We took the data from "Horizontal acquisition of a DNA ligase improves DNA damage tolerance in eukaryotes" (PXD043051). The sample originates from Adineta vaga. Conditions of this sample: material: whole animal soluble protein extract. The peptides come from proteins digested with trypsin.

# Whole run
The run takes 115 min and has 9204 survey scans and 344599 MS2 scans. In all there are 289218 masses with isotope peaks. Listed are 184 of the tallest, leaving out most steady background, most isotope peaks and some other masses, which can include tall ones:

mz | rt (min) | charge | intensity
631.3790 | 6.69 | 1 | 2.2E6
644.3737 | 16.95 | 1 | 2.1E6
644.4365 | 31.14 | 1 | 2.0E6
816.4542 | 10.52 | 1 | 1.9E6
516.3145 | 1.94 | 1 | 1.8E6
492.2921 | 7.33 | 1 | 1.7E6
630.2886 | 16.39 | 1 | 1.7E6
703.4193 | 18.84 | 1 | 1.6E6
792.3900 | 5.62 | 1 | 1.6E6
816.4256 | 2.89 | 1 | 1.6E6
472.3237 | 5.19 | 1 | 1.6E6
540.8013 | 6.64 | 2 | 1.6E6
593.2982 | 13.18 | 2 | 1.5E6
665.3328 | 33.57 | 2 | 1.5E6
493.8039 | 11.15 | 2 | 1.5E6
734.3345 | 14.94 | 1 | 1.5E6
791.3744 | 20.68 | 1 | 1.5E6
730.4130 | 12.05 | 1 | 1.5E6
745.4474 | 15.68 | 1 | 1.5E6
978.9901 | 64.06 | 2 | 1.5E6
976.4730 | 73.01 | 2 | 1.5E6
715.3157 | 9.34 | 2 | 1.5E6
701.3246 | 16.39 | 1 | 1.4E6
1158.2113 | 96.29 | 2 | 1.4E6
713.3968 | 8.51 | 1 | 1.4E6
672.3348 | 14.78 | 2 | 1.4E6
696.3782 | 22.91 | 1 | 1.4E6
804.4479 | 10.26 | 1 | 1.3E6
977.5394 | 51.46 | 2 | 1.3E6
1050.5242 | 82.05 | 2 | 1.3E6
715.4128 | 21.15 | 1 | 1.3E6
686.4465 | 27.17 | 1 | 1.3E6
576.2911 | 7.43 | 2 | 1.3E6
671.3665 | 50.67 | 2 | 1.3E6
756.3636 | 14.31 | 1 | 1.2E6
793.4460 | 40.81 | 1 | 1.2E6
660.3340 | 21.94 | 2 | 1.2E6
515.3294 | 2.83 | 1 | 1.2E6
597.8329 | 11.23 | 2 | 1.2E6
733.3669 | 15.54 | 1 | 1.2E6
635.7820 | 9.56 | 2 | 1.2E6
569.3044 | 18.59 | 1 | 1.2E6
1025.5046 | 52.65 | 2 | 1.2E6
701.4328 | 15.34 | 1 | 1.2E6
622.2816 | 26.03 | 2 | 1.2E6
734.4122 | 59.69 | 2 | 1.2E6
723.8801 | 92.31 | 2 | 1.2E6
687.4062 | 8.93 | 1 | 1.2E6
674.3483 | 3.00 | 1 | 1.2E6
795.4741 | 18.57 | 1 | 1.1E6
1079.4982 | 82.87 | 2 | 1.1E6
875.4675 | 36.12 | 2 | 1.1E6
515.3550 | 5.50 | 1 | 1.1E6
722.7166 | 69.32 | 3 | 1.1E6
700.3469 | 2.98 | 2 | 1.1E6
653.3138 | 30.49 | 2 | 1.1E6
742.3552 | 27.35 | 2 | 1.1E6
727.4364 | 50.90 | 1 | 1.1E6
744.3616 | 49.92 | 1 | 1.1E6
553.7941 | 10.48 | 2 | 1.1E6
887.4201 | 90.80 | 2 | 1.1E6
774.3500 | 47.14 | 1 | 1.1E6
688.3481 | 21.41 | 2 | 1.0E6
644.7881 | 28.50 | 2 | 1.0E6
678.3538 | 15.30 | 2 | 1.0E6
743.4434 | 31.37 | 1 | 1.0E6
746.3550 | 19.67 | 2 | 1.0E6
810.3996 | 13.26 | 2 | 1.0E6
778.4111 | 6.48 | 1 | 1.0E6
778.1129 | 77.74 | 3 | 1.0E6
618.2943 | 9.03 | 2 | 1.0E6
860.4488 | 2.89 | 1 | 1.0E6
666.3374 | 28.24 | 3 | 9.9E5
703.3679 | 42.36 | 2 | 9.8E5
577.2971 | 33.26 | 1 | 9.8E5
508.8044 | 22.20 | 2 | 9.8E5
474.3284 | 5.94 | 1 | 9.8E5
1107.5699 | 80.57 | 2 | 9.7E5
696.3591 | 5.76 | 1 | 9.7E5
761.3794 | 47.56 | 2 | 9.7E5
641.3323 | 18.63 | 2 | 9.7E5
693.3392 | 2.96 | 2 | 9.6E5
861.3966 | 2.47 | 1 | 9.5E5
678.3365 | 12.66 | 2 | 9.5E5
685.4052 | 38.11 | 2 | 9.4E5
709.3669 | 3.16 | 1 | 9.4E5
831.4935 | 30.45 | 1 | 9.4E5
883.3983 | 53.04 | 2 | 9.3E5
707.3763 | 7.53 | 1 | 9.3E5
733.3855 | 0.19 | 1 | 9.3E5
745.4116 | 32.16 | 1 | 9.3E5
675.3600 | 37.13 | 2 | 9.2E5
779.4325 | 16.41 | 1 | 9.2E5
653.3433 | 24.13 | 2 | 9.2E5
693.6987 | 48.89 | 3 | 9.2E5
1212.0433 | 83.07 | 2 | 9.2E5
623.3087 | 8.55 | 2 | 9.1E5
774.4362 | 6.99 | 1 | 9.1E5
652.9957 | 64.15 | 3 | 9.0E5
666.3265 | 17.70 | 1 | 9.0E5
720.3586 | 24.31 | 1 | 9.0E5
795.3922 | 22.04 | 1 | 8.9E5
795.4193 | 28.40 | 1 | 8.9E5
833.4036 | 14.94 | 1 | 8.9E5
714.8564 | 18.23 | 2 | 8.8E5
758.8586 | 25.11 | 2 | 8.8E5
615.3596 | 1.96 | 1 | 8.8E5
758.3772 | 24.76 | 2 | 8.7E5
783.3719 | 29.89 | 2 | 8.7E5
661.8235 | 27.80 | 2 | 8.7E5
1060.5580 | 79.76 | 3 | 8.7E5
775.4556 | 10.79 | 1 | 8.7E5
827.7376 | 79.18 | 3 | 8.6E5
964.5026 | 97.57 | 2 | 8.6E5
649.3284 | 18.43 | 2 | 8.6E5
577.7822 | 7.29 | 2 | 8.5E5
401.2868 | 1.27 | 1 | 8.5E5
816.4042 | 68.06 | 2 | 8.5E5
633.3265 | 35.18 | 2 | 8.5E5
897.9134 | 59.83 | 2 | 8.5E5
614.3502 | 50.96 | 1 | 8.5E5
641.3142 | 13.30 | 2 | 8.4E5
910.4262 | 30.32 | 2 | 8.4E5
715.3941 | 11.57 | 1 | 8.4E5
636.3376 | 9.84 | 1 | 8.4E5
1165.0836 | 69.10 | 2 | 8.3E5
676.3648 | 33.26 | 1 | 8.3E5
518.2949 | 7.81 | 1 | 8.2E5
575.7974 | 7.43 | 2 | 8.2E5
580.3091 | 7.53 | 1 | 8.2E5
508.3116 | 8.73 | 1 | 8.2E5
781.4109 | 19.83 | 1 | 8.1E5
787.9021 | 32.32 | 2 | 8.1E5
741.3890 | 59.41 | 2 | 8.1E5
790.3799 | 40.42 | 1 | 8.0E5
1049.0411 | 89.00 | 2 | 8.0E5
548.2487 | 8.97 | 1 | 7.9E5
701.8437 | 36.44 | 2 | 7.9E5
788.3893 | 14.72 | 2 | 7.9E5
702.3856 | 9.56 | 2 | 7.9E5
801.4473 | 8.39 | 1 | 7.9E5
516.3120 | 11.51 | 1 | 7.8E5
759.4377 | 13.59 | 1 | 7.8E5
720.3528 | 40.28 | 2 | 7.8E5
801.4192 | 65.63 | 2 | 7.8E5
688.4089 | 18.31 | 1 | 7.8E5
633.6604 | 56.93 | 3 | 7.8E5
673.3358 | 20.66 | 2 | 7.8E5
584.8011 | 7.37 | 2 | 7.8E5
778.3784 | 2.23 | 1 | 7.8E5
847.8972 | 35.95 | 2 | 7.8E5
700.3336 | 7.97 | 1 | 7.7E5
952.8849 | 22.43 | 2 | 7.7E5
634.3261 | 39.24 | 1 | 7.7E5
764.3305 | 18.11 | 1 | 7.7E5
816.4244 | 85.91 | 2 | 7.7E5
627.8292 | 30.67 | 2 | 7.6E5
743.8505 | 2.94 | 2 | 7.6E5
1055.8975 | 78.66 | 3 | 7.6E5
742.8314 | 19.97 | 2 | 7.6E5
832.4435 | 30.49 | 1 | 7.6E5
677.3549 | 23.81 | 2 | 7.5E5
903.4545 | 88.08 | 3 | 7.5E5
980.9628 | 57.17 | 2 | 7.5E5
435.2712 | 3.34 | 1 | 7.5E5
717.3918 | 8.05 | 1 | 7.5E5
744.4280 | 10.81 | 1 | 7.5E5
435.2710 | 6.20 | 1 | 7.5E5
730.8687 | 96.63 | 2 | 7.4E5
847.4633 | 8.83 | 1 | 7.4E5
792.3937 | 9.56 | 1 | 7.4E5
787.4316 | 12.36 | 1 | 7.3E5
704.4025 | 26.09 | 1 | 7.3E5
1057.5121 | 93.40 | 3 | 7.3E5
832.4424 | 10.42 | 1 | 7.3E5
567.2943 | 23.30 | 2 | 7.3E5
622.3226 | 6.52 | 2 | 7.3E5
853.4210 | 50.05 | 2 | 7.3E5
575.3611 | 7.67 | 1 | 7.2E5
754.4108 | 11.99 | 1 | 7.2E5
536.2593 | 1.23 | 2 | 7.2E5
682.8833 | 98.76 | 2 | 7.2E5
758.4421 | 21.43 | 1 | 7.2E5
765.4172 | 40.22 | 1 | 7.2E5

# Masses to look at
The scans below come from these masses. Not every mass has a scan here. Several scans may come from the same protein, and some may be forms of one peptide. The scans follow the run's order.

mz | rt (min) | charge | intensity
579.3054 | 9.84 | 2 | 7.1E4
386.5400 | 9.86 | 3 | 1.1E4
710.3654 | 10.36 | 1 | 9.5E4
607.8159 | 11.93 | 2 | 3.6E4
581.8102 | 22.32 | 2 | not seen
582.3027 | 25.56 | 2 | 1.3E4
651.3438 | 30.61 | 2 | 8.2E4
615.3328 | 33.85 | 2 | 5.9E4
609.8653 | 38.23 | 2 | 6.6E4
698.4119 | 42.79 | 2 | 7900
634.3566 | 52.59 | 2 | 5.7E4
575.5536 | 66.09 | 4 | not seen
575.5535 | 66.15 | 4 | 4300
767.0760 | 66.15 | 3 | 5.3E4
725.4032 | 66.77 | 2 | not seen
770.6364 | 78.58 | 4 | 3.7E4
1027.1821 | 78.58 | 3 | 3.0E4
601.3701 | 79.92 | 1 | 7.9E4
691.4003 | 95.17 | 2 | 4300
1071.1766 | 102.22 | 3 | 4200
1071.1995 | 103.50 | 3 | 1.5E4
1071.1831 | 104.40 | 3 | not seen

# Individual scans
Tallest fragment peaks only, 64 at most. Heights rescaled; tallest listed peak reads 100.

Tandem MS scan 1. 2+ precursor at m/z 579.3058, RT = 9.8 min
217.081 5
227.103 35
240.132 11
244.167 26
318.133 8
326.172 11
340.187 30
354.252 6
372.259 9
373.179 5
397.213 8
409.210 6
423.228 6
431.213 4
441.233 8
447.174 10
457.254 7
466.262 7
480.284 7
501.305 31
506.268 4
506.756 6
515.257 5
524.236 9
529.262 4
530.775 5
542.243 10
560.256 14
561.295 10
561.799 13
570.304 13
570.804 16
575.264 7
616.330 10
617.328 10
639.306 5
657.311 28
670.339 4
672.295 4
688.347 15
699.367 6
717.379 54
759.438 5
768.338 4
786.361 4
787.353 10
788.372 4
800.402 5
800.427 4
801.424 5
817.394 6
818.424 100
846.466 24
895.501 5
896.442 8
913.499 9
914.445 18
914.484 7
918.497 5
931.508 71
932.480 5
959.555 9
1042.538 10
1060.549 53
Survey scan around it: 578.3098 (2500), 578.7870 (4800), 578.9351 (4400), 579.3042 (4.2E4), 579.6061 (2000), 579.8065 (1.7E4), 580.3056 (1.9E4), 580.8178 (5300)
Suggested sequence: PELTTDEKPK
Assignment confidence: 99%
Alternative assignments: none
Source protein: PCI domain-containing protein (XAT740_LOCUS10208, A0A814CNQ4, Adineta ricciae)
Fragment assignments: TD internal at 217.081, b2 at 227.103, y2 at 244.167, b3 at 340.187, y3-18 at 354.252, y3 at 372.259, b4-18 at 423.228, LTTD internal at 431.213, b4 at 441.233, TTDE internal at 447.174, y8-18^2 at 457.254, y8^2 at 466.262, y4 at 501.305, y9^2 at 530.775, precursor-18^2 at 570.304, precursor-18^2+i at 570.804, y5 at 616.330, b6-18 at 639.306, b6 at 657.311, y6-18 at 699.367, y6 at 717.379, b7-18 at 768.338, b7 at 786.361, y7-18 at 800.427, y7 at 818.424, b8-18 at 896.442, y8-18 at 913.499, b8 at 914.445, y8-17 at 914.484, y8 at 931.508, y9-18 at 1042.538, y9 at 1060.549

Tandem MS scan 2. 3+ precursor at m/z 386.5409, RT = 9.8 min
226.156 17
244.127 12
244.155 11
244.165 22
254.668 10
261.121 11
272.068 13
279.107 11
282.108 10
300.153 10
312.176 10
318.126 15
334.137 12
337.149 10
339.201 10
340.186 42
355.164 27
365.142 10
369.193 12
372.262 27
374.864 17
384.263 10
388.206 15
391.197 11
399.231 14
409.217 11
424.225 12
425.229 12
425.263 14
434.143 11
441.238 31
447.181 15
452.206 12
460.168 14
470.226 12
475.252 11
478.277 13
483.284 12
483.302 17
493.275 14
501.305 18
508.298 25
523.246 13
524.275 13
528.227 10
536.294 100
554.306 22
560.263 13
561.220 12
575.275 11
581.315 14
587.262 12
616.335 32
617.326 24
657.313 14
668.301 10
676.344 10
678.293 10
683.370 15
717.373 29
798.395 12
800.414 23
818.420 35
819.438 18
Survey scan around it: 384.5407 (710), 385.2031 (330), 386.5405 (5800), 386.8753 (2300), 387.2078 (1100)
Same neutral mass as scan 1, at another charge and at about the same time. The peaks in common include that scan's b4, b6, y2, y3, y4, y5, y6 and y7.
Suggested sequence: PELTTDEKPK
Assignment confidence: 99%
Alternative assignments: none
Source protein: PCI domain-containing protein (XAT740_LOCUS10208, A0A814CNQ4, Adineta ricciae)
Fragment assignments: y2-18 at 226.156, y2 at 244.165, y5-17^2 at 300.153, b3 at 340.186, y3 at 372.262, b4 at 441.238, DEKP internal at 470.226, y4-18 at 483.284, y4 at 501.305, b5-18 at 524.275, y5 at 616.335, b6 at 657.313, y6 at 717.373, y7-18 at 800.414, y7 at 818.420

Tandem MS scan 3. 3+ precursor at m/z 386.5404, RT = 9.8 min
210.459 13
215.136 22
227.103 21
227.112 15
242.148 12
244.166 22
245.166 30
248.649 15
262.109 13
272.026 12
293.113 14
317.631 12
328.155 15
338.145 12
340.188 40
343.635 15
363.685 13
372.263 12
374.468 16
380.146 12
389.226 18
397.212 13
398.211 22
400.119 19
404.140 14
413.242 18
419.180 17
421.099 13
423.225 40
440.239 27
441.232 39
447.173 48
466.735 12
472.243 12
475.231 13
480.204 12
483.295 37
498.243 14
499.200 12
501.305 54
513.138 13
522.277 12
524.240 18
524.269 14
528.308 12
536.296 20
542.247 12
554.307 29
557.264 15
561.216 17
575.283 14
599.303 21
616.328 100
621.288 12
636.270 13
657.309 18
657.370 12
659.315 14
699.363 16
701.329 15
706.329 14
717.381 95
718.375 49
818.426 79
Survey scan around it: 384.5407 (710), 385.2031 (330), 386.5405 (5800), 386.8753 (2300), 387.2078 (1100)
The same precursor as scan 2 and at about the same time. Recurring here: scan 2's b4, b6, y2, y3, y4, y5, y6 and y7.
Suggested sequence: PELTTDEKPK
Assignment confidence: 99%
Alternative assignments: none
Source protein: PCI domain-containing protein (XAT740_LOCUS10208, A0A814CNQ4, Adineta ricciae)
Fragment assignments: b2 at 227.103, y4-18^2 at 242.148, y2 at 244.166, b3 at 340.188, y3 at 372.263, a4 at 413.242, b4-18 at 423.225, b4 at 441.232, TTDE internal at 447.173, y4-18 at 483.295, y4 at 501.305, b5-18 at 524.269, y5-17 at 599.303, y5 at 616.328, b6 at 657.309, y6-18 at 699.363, y6 at 717.381, y7 at 818.426

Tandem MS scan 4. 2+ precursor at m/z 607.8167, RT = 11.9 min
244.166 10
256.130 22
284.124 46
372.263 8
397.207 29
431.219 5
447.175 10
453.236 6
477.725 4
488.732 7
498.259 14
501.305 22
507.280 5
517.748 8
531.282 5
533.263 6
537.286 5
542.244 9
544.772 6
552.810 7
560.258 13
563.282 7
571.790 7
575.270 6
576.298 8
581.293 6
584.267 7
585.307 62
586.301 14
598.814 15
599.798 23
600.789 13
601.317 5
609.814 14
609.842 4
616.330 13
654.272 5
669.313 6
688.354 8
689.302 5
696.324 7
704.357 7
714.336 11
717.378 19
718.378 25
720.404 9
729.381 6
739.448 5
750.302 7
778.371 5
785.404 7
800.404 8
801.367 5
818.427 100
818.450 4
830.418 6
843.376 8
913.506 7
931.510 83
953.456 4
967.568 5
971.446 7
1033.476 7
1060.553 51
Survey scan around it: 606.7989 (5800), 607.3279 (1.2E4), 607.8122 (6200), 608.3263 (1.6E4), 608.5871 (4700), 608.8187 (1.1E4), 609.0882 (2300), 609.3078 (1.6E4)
Compared with scan 2, the neutral mass is about 57.02 Da heavier. Shared peaks include that scan's y2, y3, y4, y5, y6 and y7. Moved by the same mass: that scan's b3 to 397.207, b4 to 498.259, b6 to 714.336.
Suggested sequence: (cam)-PELTTDEKPK
Assignment confidence: 70%
Alternative assignments: PE(cam)LTTDEKPK (prob. 10%)
Too few site-determining ions to place the modification firmly.
Source protein: PCI domain-containing protein (XAT740_LOCUS10208, A0A814CNQ4, Adineta ricciae), if the peptide is right
Fragment assignments (best match): y2 at 244.166, a2 at 256.130, b2 at 284.124, y3 at 372.263, b3 at 397.207, TTDE internal at 447.175, b8-17^2 at 477.725, b4 at 498.259, y4 at 501.305, b5-18 at 581.293, precursor-18^2 at 598.814, y5 at 616.330, b6-18 at 696.324, b6 at 714.336, y6 at 717.378, y7 at 818.427, b7 at 843.376, y8-18 at 913.506, y8 at 931.510, b8-18 at 953.456, y9 at 1060.553

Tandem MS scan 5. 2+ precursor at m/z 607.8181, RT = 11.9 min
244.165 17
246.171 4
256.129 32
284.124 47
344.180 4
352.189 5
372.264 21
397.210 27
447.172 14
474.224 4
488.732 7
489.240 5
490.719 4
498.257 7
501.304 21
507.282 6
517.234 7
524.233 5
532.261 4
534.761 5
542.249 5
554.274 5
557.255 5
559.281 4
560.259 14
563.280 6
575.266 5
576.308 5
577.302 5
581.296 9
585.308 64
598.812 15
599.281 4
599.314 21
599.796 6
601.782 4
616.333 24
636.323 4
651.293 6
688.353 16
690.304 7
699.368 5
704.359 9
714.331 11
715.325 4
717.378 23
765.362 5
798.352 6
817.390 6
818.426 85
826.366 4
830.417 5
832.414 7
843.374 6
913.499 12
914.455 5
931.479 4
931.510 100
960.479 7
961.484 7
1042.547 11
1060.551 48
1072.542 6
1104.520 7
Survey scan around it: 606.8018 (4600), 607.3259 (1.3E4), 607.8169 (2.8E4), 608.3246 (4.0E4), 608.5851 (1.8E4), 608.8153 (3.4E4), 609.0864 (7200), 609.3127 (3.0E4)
Compared with scan 2, this peptide measures about 57.02 Da heavier. Shared peaks include that scan's y2, y3, y4, y5, y6 and y7. Shifted by that mass: that scan's b3 to 397.210, b4 to 498.257, b6 to 714.331.
Suggested sequence: (cam)-PELTTDEKPK
Assignment confidence: 60%
Alternative assignments: none
Source protein: PCI domain-containing protein (XAT740_LOCUS10208, A0A814CNQ4, Adineta ricciae), if the peptide is right
Fragment assignments: y2 at 244.165, a2 at 256.129, b2 at 284.124, ELT internal at 344.180, y3 at 372.264, b3 at 397.210, TTDE internal at 447.172, TDEK internal at 474.224, b4 at 498.257, y4 at 501.304, b9^2 at 534.761, b5-18 at 581.296, precursor-18^2 at 598.812, precursor-18^2+i at 599.314, y5 at 616.333, y6-18 at 699.368, b6 at 714.331, y6 at 717.378, y7 at 818.426, b7 at 843.374, y8-18 at 913.499, y8 at 931.510, y9-18 at 1042.547, y9 at 1060.551

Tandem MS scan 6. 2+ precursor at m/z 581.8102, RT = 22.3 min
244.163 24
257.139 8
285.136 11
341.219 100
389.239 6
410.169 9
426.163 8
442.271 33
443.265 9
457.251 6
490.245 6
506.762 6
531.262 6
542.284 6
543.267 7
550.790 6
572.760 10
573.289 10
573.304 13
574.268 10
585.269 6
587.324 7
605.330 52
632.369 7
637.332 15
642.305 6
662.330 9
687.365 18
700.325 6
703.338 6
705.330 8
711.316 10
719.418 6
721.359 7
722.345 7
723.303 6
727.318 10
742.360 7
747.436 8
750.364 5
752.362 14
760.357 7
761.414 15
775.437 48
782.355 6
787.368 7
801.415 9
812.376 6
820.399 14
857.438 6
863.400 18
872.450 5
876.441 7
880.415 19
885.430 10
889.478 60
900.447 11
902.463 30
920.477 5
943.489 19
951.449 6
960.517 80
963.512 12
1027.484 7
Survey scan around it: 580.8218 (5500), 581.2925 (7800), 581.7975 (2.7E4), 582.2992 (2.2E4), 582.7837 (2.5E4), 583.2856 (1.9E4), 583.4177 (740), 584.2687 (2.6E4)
Suggested sequence: TTANGIYTPPK
Assignment confidence: 99%
Alternative assignments: none
Source protein: PCI domain-containing protein (XAT740_LOCUS10208, A0A814CNQ4, Adineta ricciae)
Fragment assignments: y2 at 244.163, y3 at 341.219, y4 at 442.271, y5-18 at 587.324, y5 at 605.330, b7-18 at 703.338, b7 at 721.359, y7 at 775.437, y8-17 at 872.450, y8 at 889.478, y9-17 at 943.489, y9 at 960.517

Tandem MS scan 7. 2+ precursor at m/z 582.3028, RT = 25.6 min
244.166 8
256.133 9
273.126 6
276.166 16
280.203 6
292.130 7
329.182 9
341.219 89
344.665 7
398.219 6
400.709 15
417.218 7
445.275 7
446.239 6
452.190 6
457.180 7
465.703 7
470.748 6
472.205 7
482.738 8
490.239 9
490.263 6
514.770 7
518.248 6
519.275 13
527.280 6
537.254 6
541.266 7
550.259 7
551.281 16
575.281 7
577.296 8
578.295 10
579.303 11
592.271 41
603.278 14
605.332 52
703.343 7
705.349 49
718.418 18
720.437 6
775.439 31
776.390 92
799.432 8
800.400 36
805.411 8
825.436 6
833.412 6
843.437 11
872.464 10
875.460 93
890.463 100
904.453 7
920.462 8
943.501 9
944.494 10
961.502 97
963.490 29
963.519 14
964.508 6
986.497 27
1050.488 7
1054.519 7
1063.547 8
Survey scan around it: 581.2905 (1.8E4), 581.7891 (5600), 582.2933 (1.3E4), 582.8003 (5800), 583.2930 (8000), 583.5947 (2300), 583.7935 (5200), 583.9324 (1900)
Relative to scan 6, this peptide measures about 0.99 Da heavier. Shared peaks include scan 6's y2, y3, y5 and y7. Moved by the same mass: scan 6's y8 to 890.463, y9 to 961.502.
Suggested sequence: TTAN(deam)GIYTPPK
Assignment confidence: 99%
Alternative assignments: none
Source protein: PCI domain-containing protein (XAT740_LOCUS10208, A0A814CNQ4, Adineta ricciae)
Fragment assignments: y2 at 244.166, b3-18 at 256.133, y3 at 341.219, b6-18 at 541.266, y5 at 605.332, y6 at 718.418, y7 at 775.439, y8 at 890.463, y9 at 961.502

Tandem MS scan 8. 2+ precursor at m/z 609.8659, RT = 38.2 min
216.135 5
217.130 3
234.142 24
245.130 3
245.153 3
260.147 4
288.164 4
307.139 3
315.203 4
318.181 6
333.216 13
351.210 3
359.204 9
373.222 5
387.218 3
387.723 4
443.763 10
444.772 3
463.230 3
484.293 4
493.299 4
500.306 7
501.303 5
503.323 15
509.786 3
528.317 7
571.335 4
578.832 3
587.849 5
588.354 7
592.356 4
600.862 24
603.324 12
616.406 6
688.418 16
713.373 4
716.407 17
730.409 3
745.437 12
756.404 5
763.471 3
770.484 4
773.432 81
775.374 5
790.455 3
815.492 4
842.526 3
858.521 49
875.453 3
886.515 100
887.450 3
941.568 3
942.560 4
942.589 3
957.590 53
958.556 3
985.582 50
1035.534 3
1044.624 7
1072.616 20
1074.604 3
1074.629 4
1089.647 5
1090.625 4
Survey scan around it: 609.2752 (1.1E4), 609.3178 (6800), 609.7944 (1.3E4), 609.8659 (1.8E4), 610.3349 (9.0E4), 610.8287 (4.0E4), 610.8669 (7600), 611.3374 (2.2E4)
Suggested sequence: TTRPFLGLVSK
Assignment confidence: 99%
Alternative assignments: none
Source protein: PCI domain-containing protein (XAT740_LOCUS10208, A0A814CNQ4, Adineta ricciae)
Fragment assignments: y2-18 at 216.135, y2 at 234.142, PF internal at 245.130, y3-18 at 315.203, FLG internal at 318.181, y3 at 333.216, b3 at 359.204, b7^2 at 387.218, b8^2 at 443.763, b9-18^2 at 484.293, b9^2 at 493.299, y9-17^2 at 500.306, y5 at 503.323, PFLGL internal at 528.317, precursor-18^2 at 600.862, b5 at 603.324, y6 at 616.406, a6 at 688.418, b6 at 716.407, a7 at 745.437, b7-17 at 756.404, y7 at 763.471, b7 at 773.432, y8-18 at 842.526, a8 at 858.521, b8 at 886.515, a9 at 957.590, b9 at 985.582, a10 at 1044.624, b10 at 1072.616

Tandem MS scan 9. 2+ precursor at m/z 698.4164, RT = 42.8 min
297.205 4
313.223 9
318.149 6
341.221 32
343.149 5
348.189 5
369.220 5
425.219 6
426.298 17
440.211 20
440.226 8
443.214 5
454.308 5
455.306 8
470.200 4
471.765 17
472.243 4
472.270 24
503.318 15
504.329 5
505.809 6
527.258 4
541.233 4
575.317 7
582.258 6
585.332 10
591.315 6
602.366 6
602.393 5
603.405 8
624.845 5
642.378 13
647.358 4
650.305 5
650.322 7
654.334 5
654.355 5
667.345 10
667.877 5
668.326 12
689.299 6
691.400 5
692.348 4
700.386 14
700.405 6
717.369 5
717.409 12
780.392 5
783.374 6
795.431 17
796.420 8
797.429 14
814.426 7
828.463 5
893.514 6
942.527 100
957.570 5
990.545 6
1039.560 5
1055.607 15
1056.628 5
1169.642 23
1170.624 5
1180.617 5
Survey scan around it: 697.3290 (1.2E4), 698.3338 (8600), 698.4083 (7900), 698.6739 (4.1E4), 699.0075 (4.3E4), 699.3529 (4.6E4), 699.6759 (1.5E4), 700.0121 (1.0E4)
Suggested sequence: LINLPQDVVEKK
Assignment confidence: 99%
Alternative assignments: none
Source protein: a variant or close relative of PCI domain-containing protein (XAT740_LOCUS10208, A0A814CNQ4, Adineta ricciae)
Fragment assignments: a3 at 313.223, b3 at 341.221, PQDV internal at 440.211, DVVE internal at 443.214, b4 at 454.308, y8^2 at 471.765, y4 at 503.318, y10^2 at 585.332, y5 at 602.393, PQDVVE internal at 668.326, y6-17 at 700.386, y6 at 717.409, b8 at 893.514, y8 at 942.527, y9 at 1055.607, y10 at 1169.642

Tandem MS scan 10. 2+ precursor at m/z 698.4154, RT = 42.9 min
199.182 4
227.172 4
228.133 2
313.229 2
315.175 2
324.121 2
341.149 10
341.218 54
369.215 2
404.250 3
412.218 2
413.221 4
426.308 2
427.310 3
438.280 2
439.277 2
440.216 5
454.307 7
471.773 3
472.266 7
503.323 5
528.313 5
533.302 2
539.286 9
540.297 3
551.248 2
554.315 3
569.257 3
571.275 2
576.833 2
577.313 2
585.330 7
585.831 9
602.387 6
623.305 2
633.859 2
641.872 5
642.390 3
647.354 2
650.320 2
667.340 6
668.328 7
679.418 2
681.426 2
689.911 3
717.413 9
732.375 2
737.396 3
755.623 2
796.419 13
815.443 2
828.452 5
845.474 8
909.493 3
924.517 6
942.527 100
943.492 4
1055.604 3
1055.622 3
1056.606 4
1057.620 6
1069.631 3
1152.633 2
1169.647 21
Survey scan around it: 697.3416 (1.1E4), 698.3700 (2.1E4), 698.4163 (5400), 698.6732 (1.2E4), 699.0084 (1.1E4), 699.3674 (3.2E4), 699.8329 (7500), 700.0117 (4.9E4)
Same precursor as scan 9 and at about the same time. Shared peaks include that scan's y4, y5, y6, y8, y8^2, y9, y10 and y10^2.
Suggested sequence: LINLPQDVVEKK
Assignment confidence: 99%
Alternative assignments: none
Source protein: a variant or close relative of PCI domain-containing protein (XAT740_LOCUS10208, A0A814CNQ4, Adineta ricciae)
Fragment assignments: a2 at 199.182, b2 at 227.172, IN internal at 228.133, a3 at 313.229, b3 at 341.218, y3 at 404.250, a4 at 426.308, PQDV internal at 440.216, b4 at 454.307, y8^2 at 471.773, y4 at 503.323, y9^2 at 528.313, PQDVV internal at 539.286, y10^2 at 585.330, y10^2+i at 585.831, y5 at 602.387, y11^2 at 641.872, PQDVVE internal at 668.328, b6 at 679.418, precursor-17^2 at 689.911, y6 at 717.413, y7-17 at 828.452, y7 at 845.474, y8-18 at 924.517, y8 at 942.527, y9 at 1055.604, y9+i at 1056.606, y10-17 at 1152.633, y10 at 1169.647

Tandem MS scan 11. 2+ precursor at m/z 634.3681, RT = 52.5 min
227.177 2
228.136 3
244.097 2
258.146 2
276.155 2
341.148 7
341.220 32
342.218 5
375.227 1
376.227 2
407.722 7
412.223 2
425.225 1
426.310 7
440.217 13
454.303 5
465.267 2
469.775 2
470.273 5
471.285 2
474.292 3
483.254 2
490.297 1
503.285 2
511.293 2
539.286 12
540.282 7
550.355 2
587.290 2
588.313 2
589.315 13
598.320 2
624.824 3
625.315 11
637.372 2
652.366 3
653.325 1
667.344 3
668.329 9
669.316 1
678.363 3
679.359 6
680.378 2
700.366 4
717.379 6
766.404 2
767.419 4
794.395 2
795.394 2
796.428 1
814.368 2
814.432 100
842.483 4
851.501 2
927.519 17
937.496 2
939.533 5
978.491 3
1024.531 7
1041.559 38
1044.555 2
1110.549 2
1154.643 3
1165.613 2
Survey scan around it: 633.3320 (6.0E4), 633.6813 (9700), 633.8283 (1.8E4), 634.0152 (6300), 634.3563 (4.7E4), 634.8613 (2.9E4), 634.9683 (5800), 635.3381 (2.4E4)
Against scan 10, the neutral mass is about 128.09 Da lighter. Recurring here: that scan's b2, b3 and b4. Shifted by that mass: scan 10's y3 to 276.155 (y2 here), y4 to 375.227 (y3 here), y5 to 474.292 (y4 here), y6 to 589.315 (y5 here), y7 to 717.379 (y6 here).
Suggested sequence: LINLPQDVVEK
Assignment confidence: 99%
Alternative assignments: none
Source protein: a variant or close relative of PCI domain-containing protein (XAT740_LOCUS10208, A0A814CNQ4, Adineta ricciae)
Fragment assignments: b2 at 227.177, IN internal at 228.136, y2-18 at 258.146, y2 at 276.155, PQD internal at 341.148, b3 at 341.220, y3 at 375.227, y7^2 at 407.722, a4 at 426.310, PQDV internal at 440.217, b4 at 454.303, y4 at 474.292, PQDVV internal at 539.286, y5 at 589.315, PQDVVE internal at 668.329, y6 at 717.379, y7-18 at 796.428, y7 at 814.432, y8 at 927.519, y9-17 at 1024.531, y9 at 1041.559, y10 at 1154.643

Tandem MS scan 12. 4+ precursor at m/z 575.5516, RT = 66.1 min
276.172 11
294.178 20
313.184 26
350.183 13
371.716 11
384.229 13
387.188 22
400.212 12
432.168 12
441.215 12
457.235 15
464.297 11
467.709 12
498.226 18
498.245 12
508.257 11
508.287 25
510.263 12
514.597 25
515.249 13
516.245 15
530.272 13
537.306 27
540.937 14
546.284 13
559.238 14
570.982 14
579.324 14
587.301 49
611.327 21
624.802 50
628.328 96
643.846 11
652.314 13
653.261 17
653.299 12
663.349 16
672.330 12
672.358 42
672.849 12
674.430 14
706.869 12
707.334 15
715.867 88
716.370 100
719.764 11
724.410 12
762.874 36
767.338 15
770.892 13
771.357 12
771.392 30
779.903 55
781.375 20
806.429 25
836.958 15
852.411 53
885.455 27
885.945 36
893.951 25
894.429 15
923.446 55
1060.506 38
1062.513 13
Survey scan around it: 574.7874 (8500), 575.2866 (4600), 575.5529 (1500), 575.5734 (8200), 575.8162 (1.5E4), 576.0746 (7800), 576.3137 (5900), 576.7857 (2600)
Suggested sequence: LQASLDLQSGILHAAEDKDFK
Assignment confidence: 99%
Alternative assignments: none
Source protein: PCI domain-containing protein (XAT740_LOCUS10208, A0A814CNQ4, Adineta ricciae)
Fragment assignments: y2-18 at 276.172, y2 at 294.178, b3 at 313.184, ASLD internal at 387.188, b4 at 400.212, y4 at 537.306, y10^2 at 587.301, b6 at 628.328, y11^2 at 643.846, y12-18^2 at 663.349, y12^2 at 672.358, y13-18^2 at 706.869, y13^2 at 715.867, y13^2+i at 716.370, b14^2 at 724.410, y14-18^2 at 770.892, y14-17^2 at 771.392, y14^2 at 779.903, y6 at 781.375, y7 at 852.411, y16-17^2 at 885.455, y16^2 at 893.951, y8 at 923.446, y9 at 1060.506

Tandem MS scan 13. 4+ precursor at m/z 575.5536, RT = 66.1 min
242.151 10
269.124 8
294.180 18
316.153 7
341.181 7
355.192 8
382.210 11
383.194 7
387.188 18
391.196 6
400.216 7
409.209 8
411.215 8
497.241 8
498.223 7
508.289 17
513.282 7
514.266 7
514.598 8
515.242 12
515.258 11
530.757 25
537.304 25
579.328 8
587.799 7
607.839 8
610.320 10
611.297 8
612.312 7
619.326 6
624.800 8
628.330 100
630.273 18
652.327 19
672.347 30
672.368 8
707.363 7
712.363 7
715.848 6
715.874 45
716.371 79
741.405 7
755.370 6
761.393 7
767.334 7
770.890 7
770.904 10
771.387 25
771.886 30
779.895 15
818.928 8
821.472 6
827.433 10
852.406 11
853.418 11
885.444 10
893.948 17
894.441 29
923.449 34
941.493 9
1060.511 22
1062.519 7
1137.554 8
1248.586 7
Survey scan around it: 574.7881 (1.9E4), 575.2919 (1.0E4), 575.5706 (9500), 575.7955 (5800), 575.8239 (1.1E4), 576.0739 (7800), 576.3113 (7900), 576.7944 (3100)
The same precursor as scan 12 and at about the same time. Shared peaks include that scan's y4, y7, y8, y9, y12^2, y13^2, y14^2 and y16^2.
Suggested sequence: LQASLDLQSGILHAAEDKDFK
Assignment confidence: 99%
Alternative assignments: none
Source protein: PCI domain-containing protein (XAT740_LOCUS10208, A0A814CNQ4, Adineta ricciae)
Fragment assignments: b2 at 242.151, y2 at 294.180, b4-18 at 382.210, b4-17 at 383.194, ASLD internal at 387.188, y6^2 at 391.196, b4 at 400.216, y3 at 409.209, y9^2 at 530.757, y4 at 537.304, b6-18 at 610.320, b6-17 at 611.297, b6 at 628.330, y5 at 652.327, y12^2 at 672.347, y13-17^2 at 707.363, y13^2 at 715.874, b7 at 741.405, y14-18^2 at 770.890, y14-17^2 at 771.387, y14-17^2+i at 771.886, y14^2 at 779.895, y15-18^2 at 827.433, y7 at 852.406, y16-17^2 at 885.444, y16^2 at 893.948, y8 at 923.449, y17-18^2 at 941.493, y9 at 1060.511

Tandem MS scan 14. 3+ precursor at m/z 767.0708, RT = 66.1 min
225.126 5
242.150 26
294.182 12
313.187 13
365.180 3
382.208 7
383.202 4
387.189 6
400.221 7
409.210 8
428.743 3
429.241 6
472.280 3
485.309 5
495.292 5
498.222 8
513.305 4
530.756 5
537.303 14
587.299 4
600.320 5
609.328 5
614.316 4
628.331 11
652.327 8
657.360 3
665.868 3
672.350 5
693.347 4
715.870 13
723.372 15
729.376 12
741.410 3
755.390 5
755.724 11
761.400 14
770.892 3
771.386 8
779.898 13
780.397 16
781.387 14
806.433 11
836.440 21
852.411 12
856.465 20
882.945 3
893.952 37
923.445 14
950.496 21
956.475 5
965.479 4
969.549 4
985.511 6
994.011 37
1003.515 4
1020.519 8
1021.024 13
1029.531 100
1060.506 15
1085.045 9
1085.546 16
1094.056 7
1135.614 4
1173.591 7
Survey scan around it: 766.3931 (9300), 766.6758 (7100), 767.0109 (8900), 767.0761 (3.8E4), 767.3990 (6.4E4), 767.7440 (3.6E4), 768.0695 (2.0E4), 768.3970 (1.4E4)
The same neutral mass as scan 13, at another charge and at about the same time. The peaks in common include that scan's y7, y8, y9, y9^2, y12^2, y13^2, y14^2 and y16^2.
Suggested sequence: LQASLDLQSGILHAAEDKDFK
Assignment confidence: 99%
Alternative assignments: none
Source protein: PCI domain-containing protein (XAT740_LOCUS10208, A0A814CNQ4, Adineta ricciae)
Fragment assignments: b2-17 at 225.126, b2 at 242.150, y2 at 294.182, b3 at 313.187, b4-18 at 382.208, ASLD internal at 387.189, b4 at 400.221, y3 at 409.210, a5 at 485.309, b5-18 at 495.292, b5 at 513.305, y9^2 at 530.756, y4 at 537.303, y10^2 at 587.299, b6 at 628.331, y5 at 652.327, y12^2 at 672.350, y13^2 at 715.870, y20^3 at 729.376, b7 at 741.410, precursor-17^3 at 761.400, y14-18^2 at 770.892, y14-17^2 at 771.386, y14^2 at 779.898, y14^2+i at 780.397, y15^2 at 836.440, y7 at 852.411, y16^2 at 893.952, y8 at 923.445, y17^2 at 950.496, y18^2 at 994.011, b19^2 at 1003.515, y19-18^2 at 1020.519, y19-17^2 at 1021.024, y19^2 at 1029.531, y9 at 1060.506, y20-17^2 at 1085.045, y20-17^2+i at 1085.546, y10 at 1173.591

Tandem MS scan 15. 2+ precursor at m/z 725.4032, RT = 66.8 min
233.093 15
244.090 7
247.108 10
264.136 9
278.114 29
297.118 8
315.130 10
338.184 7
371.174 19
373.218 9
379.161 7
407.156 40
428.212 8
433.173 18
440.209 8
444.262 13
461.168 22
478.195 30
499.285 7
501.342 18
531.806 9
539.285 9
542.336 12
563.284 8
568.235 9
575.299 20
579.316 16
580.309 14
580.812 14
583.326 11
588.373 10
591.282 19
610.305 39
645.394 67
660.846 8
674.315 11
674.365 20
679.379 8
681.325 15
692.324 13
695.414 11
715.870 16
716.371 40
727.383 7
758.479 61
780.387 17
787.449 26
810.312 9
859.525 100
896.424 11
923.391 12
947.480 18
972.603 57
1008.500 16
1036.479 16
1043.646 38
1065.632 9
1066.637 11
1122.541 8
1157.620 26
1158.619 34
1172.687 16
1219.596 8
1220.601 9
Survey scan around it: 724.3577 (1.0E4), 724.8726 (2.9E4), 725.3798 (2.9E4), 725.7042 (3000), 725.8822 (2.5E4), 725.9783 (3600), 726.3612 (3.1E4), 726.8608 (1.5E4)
Suggested sequence: YNEALTLGSQLLK
Assignment confidence: 99%
Alternative assignments: none
Source protein: PCI domain-containing protein (XAT740_LOCUS10208, A0A814CNQ4, Adineta ricciae)
Fragment assignments: b2 at 278.114, NEA-18 internal at 297.118, NEA internal at 315.130, a3 at 379.161, b3 at 407.156, NEAL internal at 428.212, b4-17 at 461.168, b4 at 478.195, y4 at 501.342, a5 at 563.284, y5 at 588.373, b5 at 591.282, y6 at 645.394, b6-18 at 674.315, b6 at 692.324, y7 at 758.479, y8 at 859.525, y9 at 972.603, y10 at 1043.646, y11 at 1172.687
Probably mixed in: TMPNIDVIDDYR/2 at m/z 726.35, with b2 at 233.093, y2 at 338.184, y4 at 568.235, y5 at 681.325, y6 at 780.387, y8 at 1008.500, y9 at 1122.541, y10 at 1219.596

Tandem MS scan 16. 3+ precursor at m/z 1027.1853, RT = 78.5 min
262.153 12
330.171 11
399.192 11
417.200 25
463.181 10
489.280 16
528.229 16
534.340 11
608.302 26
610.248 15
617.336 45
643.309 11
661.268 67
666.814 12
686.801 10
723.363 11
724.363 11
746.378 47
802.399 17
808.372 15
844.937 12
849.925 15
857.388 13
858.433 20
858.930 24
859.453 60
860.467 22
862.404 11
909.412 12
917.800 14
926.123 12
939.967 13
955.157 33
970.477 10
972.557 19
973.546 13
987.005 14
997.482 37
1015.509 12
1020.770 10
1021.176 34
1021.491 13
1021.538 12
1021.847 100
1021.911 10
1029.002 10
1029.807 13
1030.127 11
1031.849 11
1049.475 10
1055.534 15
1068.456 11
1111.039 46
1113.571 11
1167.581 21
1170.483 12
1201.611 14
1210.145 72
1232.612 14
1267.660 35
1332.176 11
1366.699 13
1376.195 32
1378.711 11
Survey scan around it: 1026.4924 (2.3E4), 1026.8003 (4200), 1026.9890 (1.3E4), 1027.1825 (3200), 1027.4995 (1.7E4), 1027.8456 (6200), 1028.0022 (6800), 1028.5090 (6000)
Suggested sequence: TELSDDPVIHSHLGTLYDNLLEQNLSR
Assignment confidence: 99%
Alternative assignments: none
Source protein: a variant or close relative of PCI domain-containing protein (XAT740_LOCUS10208, A0A814CNQ4, Adineta ricciae)
Fragment assignments: y2 at 262.153, y4 at 489.280, b5-18 at 528.229, y5 at 617.336, b6 at 661.268, y6 at 746.378, b8 at 857.388, b16^2 at 858.433, b16^2+i at 858.930, y7 at 859.453, b17^2 at 939.967, b9 at 970.477, y8 at 972.557, y17^2 at 987.005, b18^2 at 997.482, precursor-18^3 at 1021.176, precursor-17^3 at 1021.491, y18^2 at 1055.534, b20^2 at 1111.039, b21^2 at 1167.581, y10 at 1201.611, y21^2 at 1210.145, y22^2 at 1267.660

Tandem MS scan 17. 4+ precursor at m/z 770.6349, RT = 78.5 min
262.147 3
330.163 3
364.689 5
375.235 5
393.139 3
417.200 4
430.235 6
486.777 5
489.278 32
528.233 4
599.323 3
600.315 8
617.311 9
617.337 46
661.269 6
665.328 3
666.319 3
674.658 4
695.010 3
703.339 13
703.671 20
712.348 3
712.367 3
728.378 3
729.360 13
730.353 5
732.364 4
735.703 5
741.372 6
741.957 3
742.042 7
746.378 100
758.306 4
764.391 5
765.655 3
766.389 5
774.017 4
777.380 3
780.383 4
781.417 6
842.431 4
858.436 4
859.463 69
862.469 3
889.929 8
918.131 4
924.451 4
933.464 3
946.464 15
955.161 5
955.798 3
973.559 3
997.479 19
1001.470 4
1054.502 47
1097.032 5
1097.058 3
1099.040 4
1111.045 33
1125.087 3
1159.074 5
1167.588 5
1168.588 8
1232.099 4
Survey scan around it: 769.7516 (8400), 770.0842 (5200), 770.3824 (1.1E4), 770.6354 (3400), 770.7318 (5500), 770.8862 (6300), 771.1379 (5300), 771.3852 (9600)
The same neutral mass as scan 16, at another charge and at about the same time. Recurring here: scan 16's b18^2, b20^2, b21^2, y2, y4, y5, y6 and y7.
Suggested sequence: TELSDDPVIHSHLGTLYDNLLEQNLSR
Assignment confidence: 90%
Alternative assignments: none
Source protein: a variant or close relative of PCI domain-containing protein (XAT740_LOCUS10208, A0A814CNQ4, Adineta ricciae)
Fragment assignments: y2 at 262.147, ELS internal at 330.163, y6-18^2 at 364.689, y3 at 375.235, YDN internal at 393.139, y7^2 at 430.235, y8^2 at 486.777, y4 at 489.278, b5-18 at 528.233, y5-18 at 599.323, y5-17 at 600.315, y5 at 617.337, b6 at 661.269, b18^3 at 665.328, b12^2 at 666.319, b19^3 at 703.339, b19^3+i at 703.671, y6-18 at 728.378, y6-17 at 729.360, y6 at 746.378, precursor-17^4 at 766.389, y7-17 at 842.431, b16^2 at 858.436, y7 at 859.463, b18^2 at 997.479, b19^2 at 1054.502, b20^2 at 1111.045, b21-17^2 at 1159.074, b21^2 at 1167.588, b22^2 at 1232.099

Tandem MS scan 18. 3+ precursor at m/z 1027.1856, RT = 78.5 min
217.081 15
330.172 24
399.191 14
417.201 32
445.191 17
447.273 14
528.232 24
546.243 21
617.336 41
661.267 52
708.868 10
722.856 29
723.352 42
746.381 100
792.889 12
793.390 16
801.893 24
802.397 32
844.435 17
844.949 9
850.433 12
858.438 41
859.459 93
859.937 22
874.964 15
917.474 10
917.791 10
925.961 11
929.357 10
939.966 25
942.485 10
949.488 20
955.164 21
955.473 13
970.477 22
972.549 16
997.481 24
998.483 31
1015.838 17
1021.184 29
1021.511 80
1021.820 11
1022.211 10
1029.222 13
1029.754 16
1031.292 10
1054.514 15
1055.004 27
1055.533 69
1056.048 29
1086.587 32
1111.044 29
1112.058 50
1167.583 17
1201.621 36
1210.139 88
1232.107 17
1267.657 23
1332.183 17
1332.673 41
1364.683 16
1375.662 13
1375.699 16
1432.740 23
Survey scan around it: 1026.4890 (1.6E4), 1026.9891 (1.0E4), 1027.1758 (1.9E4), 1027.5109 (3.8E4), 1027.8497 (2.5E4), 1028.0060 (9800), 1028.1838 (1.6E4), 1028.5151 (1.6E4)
Same precursor as scan 16 and at about the same time. Shared peaks include that scan's y5, y6, y7, y8, y10, y18^2, y21^2 and y22^2.
Suggested sequence: TELSDDPVIHSHLGTLYDNLLEQNLSR
Assignment confidence: 99%
Alternative assignments: none
Source protein: a variant or close relative of PCI domain-containing protein (XAT740_LOCUS10208, A0A814CNQ4, Adineta ricciae)
Fragment assignments: ELSD internal at 445.191, PVIH internal at 447.273, b5-18 at 528.232, b5 at 546.243, y5 at 617.336, b6 at 661.267, b13^2 at 722.856, b13^2+i at 723.352, y6 at 746.381, b15-18^2 at 792.889, b15-18^2+i at 793.390, b15^2 at 801.893, b15^2+i at 802.397, b16^2 at 858.438, y7 at 859.459, y15^2 at 874.964, b17^2 at 939.966, a9 at 942.485, b9 at 970.477, y8 at 972.549, b18^2 at 997.481, precursor-18^3 at 1021.184, precursor-17^3 at 1021.511, b19^2 at 1054.514, y18^2 at 1055.533, y9 at 1086.587, b20^2 at 1111.044, b21^2 at 1167.583, y10 at 1201.621, y21^2 at 1210.139, b22^2 at 1232.107, y22^2 at 1267.657, y11 at 1364.683

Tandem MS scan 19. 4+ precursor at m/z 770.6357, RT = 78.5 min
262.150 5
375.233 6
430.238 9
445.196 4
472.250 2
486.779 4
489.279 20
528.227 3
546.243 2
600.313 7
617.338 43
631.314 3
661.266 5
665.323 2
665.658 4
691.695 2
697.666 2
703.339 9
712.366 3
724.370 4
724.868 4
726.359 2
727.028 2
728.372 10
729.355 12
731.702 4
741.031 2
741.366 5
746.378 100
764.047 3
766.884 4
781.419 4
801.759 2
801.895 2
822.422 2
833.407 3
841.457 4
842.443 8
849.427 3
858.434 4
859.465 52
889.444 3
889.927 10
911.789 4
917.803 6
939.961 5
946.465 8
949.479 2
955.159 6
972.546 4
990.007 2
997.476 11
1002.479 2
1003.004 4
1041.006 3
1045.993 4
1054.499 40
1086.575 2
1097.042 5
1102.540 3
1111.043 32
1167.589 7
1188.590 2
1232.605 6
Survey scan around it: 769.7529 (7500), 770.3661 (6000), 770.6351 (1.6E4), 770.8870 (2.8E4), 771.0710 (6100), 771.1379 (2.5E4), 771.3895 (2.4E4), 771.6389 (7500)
The same precursor as scan 17 and at about the same time. Shared peaks include that scan's y2, y3, y4, y5, y6, y7, y7^2 and y8^2.
Suggested sequence: TELSDDPVIHSHLGTLYDNLLEQNLSR
Assignment confidence: 99%
Alternative assignments: none
Source protein: a variant or close relative of PCI domain-containing protein (XAT740_LOCUS10208, A0A814CNQ4, Adineta ricciae)
Fragment assignments: y2 at 262.150, y3 at 375.233, y7^2 at 430.238, ELSD internal at 445.196, y4-17 at 472.250, y8^2 at 486.779, y4 at 489.279, b5-18 at 528.227, b5 at 546.243, y5-17 at 600.313, y5 at 617.338, b6 at 661.266, b18^3 at 665.323, b18^3+i at 665.658, b19^3 at 703.339, y6-18 at 728.372, y6-17 at 729.355, b20^3 at 741.031, b20^3+i at 741.366, y6 at 746.378, b15^2 at 801.895, y7-18 at 841.457, y7-17 at 842.443, b16-18^2 at 849.427, b16^2 at 858.434, y7 at 859.465, b17^2 at 939.961, y8 at 972.546, b18^2 at 997.476, b19-17^2 at 1045.993, b19^2 at 1054.499, y9 at 1086.575, b20-17^2 at 1102.540, b20^2 at 1111.043, b21^2 at 1167.589

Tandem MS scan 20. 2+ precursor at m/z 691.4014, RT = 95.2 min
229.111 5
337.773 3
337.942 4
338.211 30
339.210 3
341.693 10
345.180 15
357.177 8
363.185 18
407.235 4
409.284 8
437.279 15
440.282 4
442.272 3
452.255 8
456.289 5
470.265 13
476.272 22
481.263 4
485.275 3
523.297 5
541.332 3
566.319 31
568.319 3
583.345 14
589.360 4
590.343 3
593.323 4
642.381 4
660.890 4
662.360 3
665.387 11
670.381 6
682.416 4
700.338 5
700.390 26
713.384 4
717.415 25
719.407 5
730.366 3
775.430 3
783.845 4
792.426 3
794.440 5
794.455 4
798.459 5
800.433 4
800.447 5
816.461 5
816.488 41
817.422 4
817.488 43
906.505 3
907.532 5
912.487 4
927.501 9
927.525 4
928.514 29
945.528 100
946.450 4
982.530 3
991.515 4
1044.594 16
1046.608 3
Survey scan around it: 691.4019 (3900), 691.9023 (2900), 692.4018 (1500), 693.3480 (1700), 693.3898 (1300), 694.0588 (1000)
Suggested sequence: (pyro)-QLLVEVQLLESK
Assignment confidence: 99%
Alternative assignments: none
Source protein: PCI domain-containing protein (XAT740_LOCUS10208, A0A814CNQ4, Adineta ricciae)
Fragment assignments: b3 at 338.211, y3-18 at 345.180, EVQ internal at 357.177, y3 at 363.185, a4 at 409.284, b4 at 437.279, EVQL internal at 470.265, y4 at 476.272, b5 at 566.319, y5 at 589.360, b6 at 665.387, y6-17 at 700.390, y6 at 717.415, b7-18 at 775.430, y7 at 816.488, y7+i at 817.488, y8-18 at 927.525, y8 at 945.528, y9 at 1044.594

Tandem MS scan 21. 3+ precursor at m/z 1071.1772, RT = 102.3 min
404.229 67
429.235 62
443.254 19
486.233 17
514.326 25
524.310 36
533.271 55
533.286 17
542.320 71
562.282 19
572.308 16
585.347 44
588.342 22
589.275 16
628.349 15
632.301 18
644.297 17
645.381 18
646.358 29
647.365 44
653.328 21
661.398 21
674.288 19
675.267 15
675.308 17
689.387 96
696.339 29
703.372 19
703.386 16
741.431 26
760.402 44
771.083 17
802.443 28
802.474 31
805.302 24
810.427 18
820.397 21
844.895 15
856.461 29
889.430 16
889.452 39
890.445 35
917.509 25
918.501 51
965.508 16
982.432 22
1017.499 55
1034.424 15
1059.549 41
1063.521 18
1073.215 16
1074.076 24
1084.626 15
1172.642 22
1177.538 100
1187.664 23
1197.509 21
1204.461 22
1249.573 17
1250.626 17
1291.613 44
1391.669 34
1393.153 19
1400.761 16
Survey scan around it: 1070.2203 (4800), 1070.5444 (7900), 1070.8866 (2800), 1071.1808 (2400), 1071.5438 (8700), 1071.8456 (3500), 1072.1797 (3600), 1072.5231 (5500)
Suggested sequence: no reliable match

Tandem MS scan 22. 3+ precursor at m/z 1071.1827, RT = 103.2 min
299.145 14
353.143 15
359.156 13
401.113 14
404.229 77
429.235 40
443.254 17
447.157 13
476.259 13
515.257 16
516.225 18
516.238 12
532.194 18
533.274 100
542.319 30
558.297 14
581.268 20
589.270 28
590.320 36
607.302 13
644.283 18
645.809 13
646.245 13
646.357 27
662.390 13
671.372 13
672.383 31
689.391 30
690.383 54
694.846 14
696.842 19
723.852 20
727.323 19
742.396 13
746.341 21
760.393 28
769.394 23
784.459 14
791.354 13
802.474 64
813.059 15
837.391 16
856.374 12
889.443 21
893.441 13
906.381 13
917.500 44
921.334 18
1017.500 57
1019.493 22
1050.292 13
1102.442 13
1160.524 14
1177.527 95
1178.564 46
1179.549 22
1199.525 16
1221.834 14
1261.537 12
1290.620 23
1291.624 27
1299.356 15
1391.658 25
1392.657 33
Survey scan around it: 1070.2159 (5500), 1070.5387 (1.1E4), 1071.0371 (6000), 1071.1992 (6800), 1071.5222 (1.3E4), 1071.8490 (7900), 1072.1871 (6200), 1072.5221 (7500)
Suggested sequence: unknown

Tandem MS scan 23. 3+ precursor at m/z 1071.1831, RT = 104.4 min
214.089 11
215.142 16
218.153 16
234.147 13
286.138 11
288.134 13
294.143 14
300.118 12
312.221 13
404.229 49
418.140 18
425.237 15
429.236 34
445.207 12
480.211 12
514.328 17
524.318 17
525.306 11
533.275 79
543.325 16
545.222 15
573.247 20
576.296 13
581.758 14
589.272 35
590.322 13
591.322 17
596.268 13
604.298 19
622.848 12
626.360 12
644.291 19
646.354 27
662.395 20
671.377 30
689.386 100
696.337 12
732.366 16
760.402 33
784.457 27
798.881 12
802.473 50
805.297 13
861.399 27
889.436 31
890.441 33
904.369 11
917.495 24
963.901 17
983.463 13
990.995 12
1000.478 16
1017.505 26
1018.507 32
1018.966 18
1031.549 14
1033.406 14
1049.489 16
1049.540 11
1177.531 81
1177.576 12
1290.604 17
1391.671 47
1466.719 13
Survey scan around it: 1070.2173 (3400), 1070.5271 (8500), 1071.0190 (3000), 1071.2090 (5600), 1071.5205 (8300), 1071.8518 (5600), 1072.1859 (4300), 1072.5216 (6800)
Suggested sequence: unidentified

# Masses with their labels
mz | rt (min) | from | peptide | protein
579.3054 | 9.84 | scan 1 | PELTTDEKPK | PCI domain-containing protein (A0A814CNQ4)
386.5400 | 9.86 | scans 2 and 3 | PELTTDEKPK | PCI domain-containing protein (A0A814CNQ4)
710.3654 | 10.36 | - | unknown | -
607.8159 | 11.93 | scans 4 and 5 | (cam)-PELTTDEKPK (uncertain) | PCI domain-containing protein (A0A814CNQ4), if the peptide is right
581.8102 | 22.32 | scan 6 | TTANGIYTPPK | PCI domain-containing protein (A0A814CNQ4)
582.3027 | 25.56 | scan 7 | TTAN(deam)GIYTPPK | PCI domain-containing protein (A0A814CNQ4)
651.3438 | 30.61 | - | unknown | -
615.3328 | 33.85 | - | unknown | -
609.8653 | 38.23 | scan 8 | TTRPFLGLVSK | PCI domain-containing protein (A0A814CNQ4)
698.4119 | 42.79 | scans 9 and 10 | LINLPQDVVEKK | a variant or close relative of PCI domain-containing protein (A0A814CNQ4)
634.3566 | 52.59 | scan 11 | LINLPQDVVEK | a variant or close relative of PCI domain-containing protein (A0A814CNQ4)
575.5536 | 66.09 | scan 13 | LQASLDLQSGILHAAEDKDFK | PCI domain-containing protein (A0A814CNQ4)
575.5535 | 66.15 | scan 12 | LQASLDLQSGILHAAEDKDFK | PCI domain-containing protein (A0A814CNQ4)
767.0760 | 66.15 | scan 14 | LQASLDLQSGILHAAEDKDFK | PCI domain-containing protein (A0A814CNQ4)
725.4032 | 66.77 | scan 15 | YNEALTLGSQLLK | PCI domain-containing protein (A0A814CNQ4)
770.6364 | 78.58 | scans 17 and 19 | TELSDDPVIHSHLGTLYDNLLEQNLSR | a variant or close relative of PCI domain-containing protein (A0A814CNQ4)
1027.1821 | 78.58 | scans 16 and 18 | TELSDDPVIHSHLGTLYDNLLEQNLSR | a variant or close relative of PCI domain-containing protein (A0A814CNQ4)
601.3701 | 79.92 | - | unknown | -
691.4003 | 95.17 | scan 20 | (pyro)-QLLVEVQLLESK | PCI domain-containing protein (A0A814CNQ4)
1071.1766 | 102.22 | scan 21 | unknown | -
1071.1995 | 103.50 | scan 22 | unknown | -
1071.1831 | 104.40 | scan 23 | unknown | -

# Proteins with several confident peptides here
- Scans 1, 2, 3, 6, 7, 8, 9, 10, 11, 12, 13, 14, 15, 16, 17, 18, 19 and 20: 9 peptides of PCI domain-containing protein (XAT740_LOCUS10208, A0A814CNQ4, Adineta ricciae) or of its close relatives. Scans 4 and 5 may belong here too.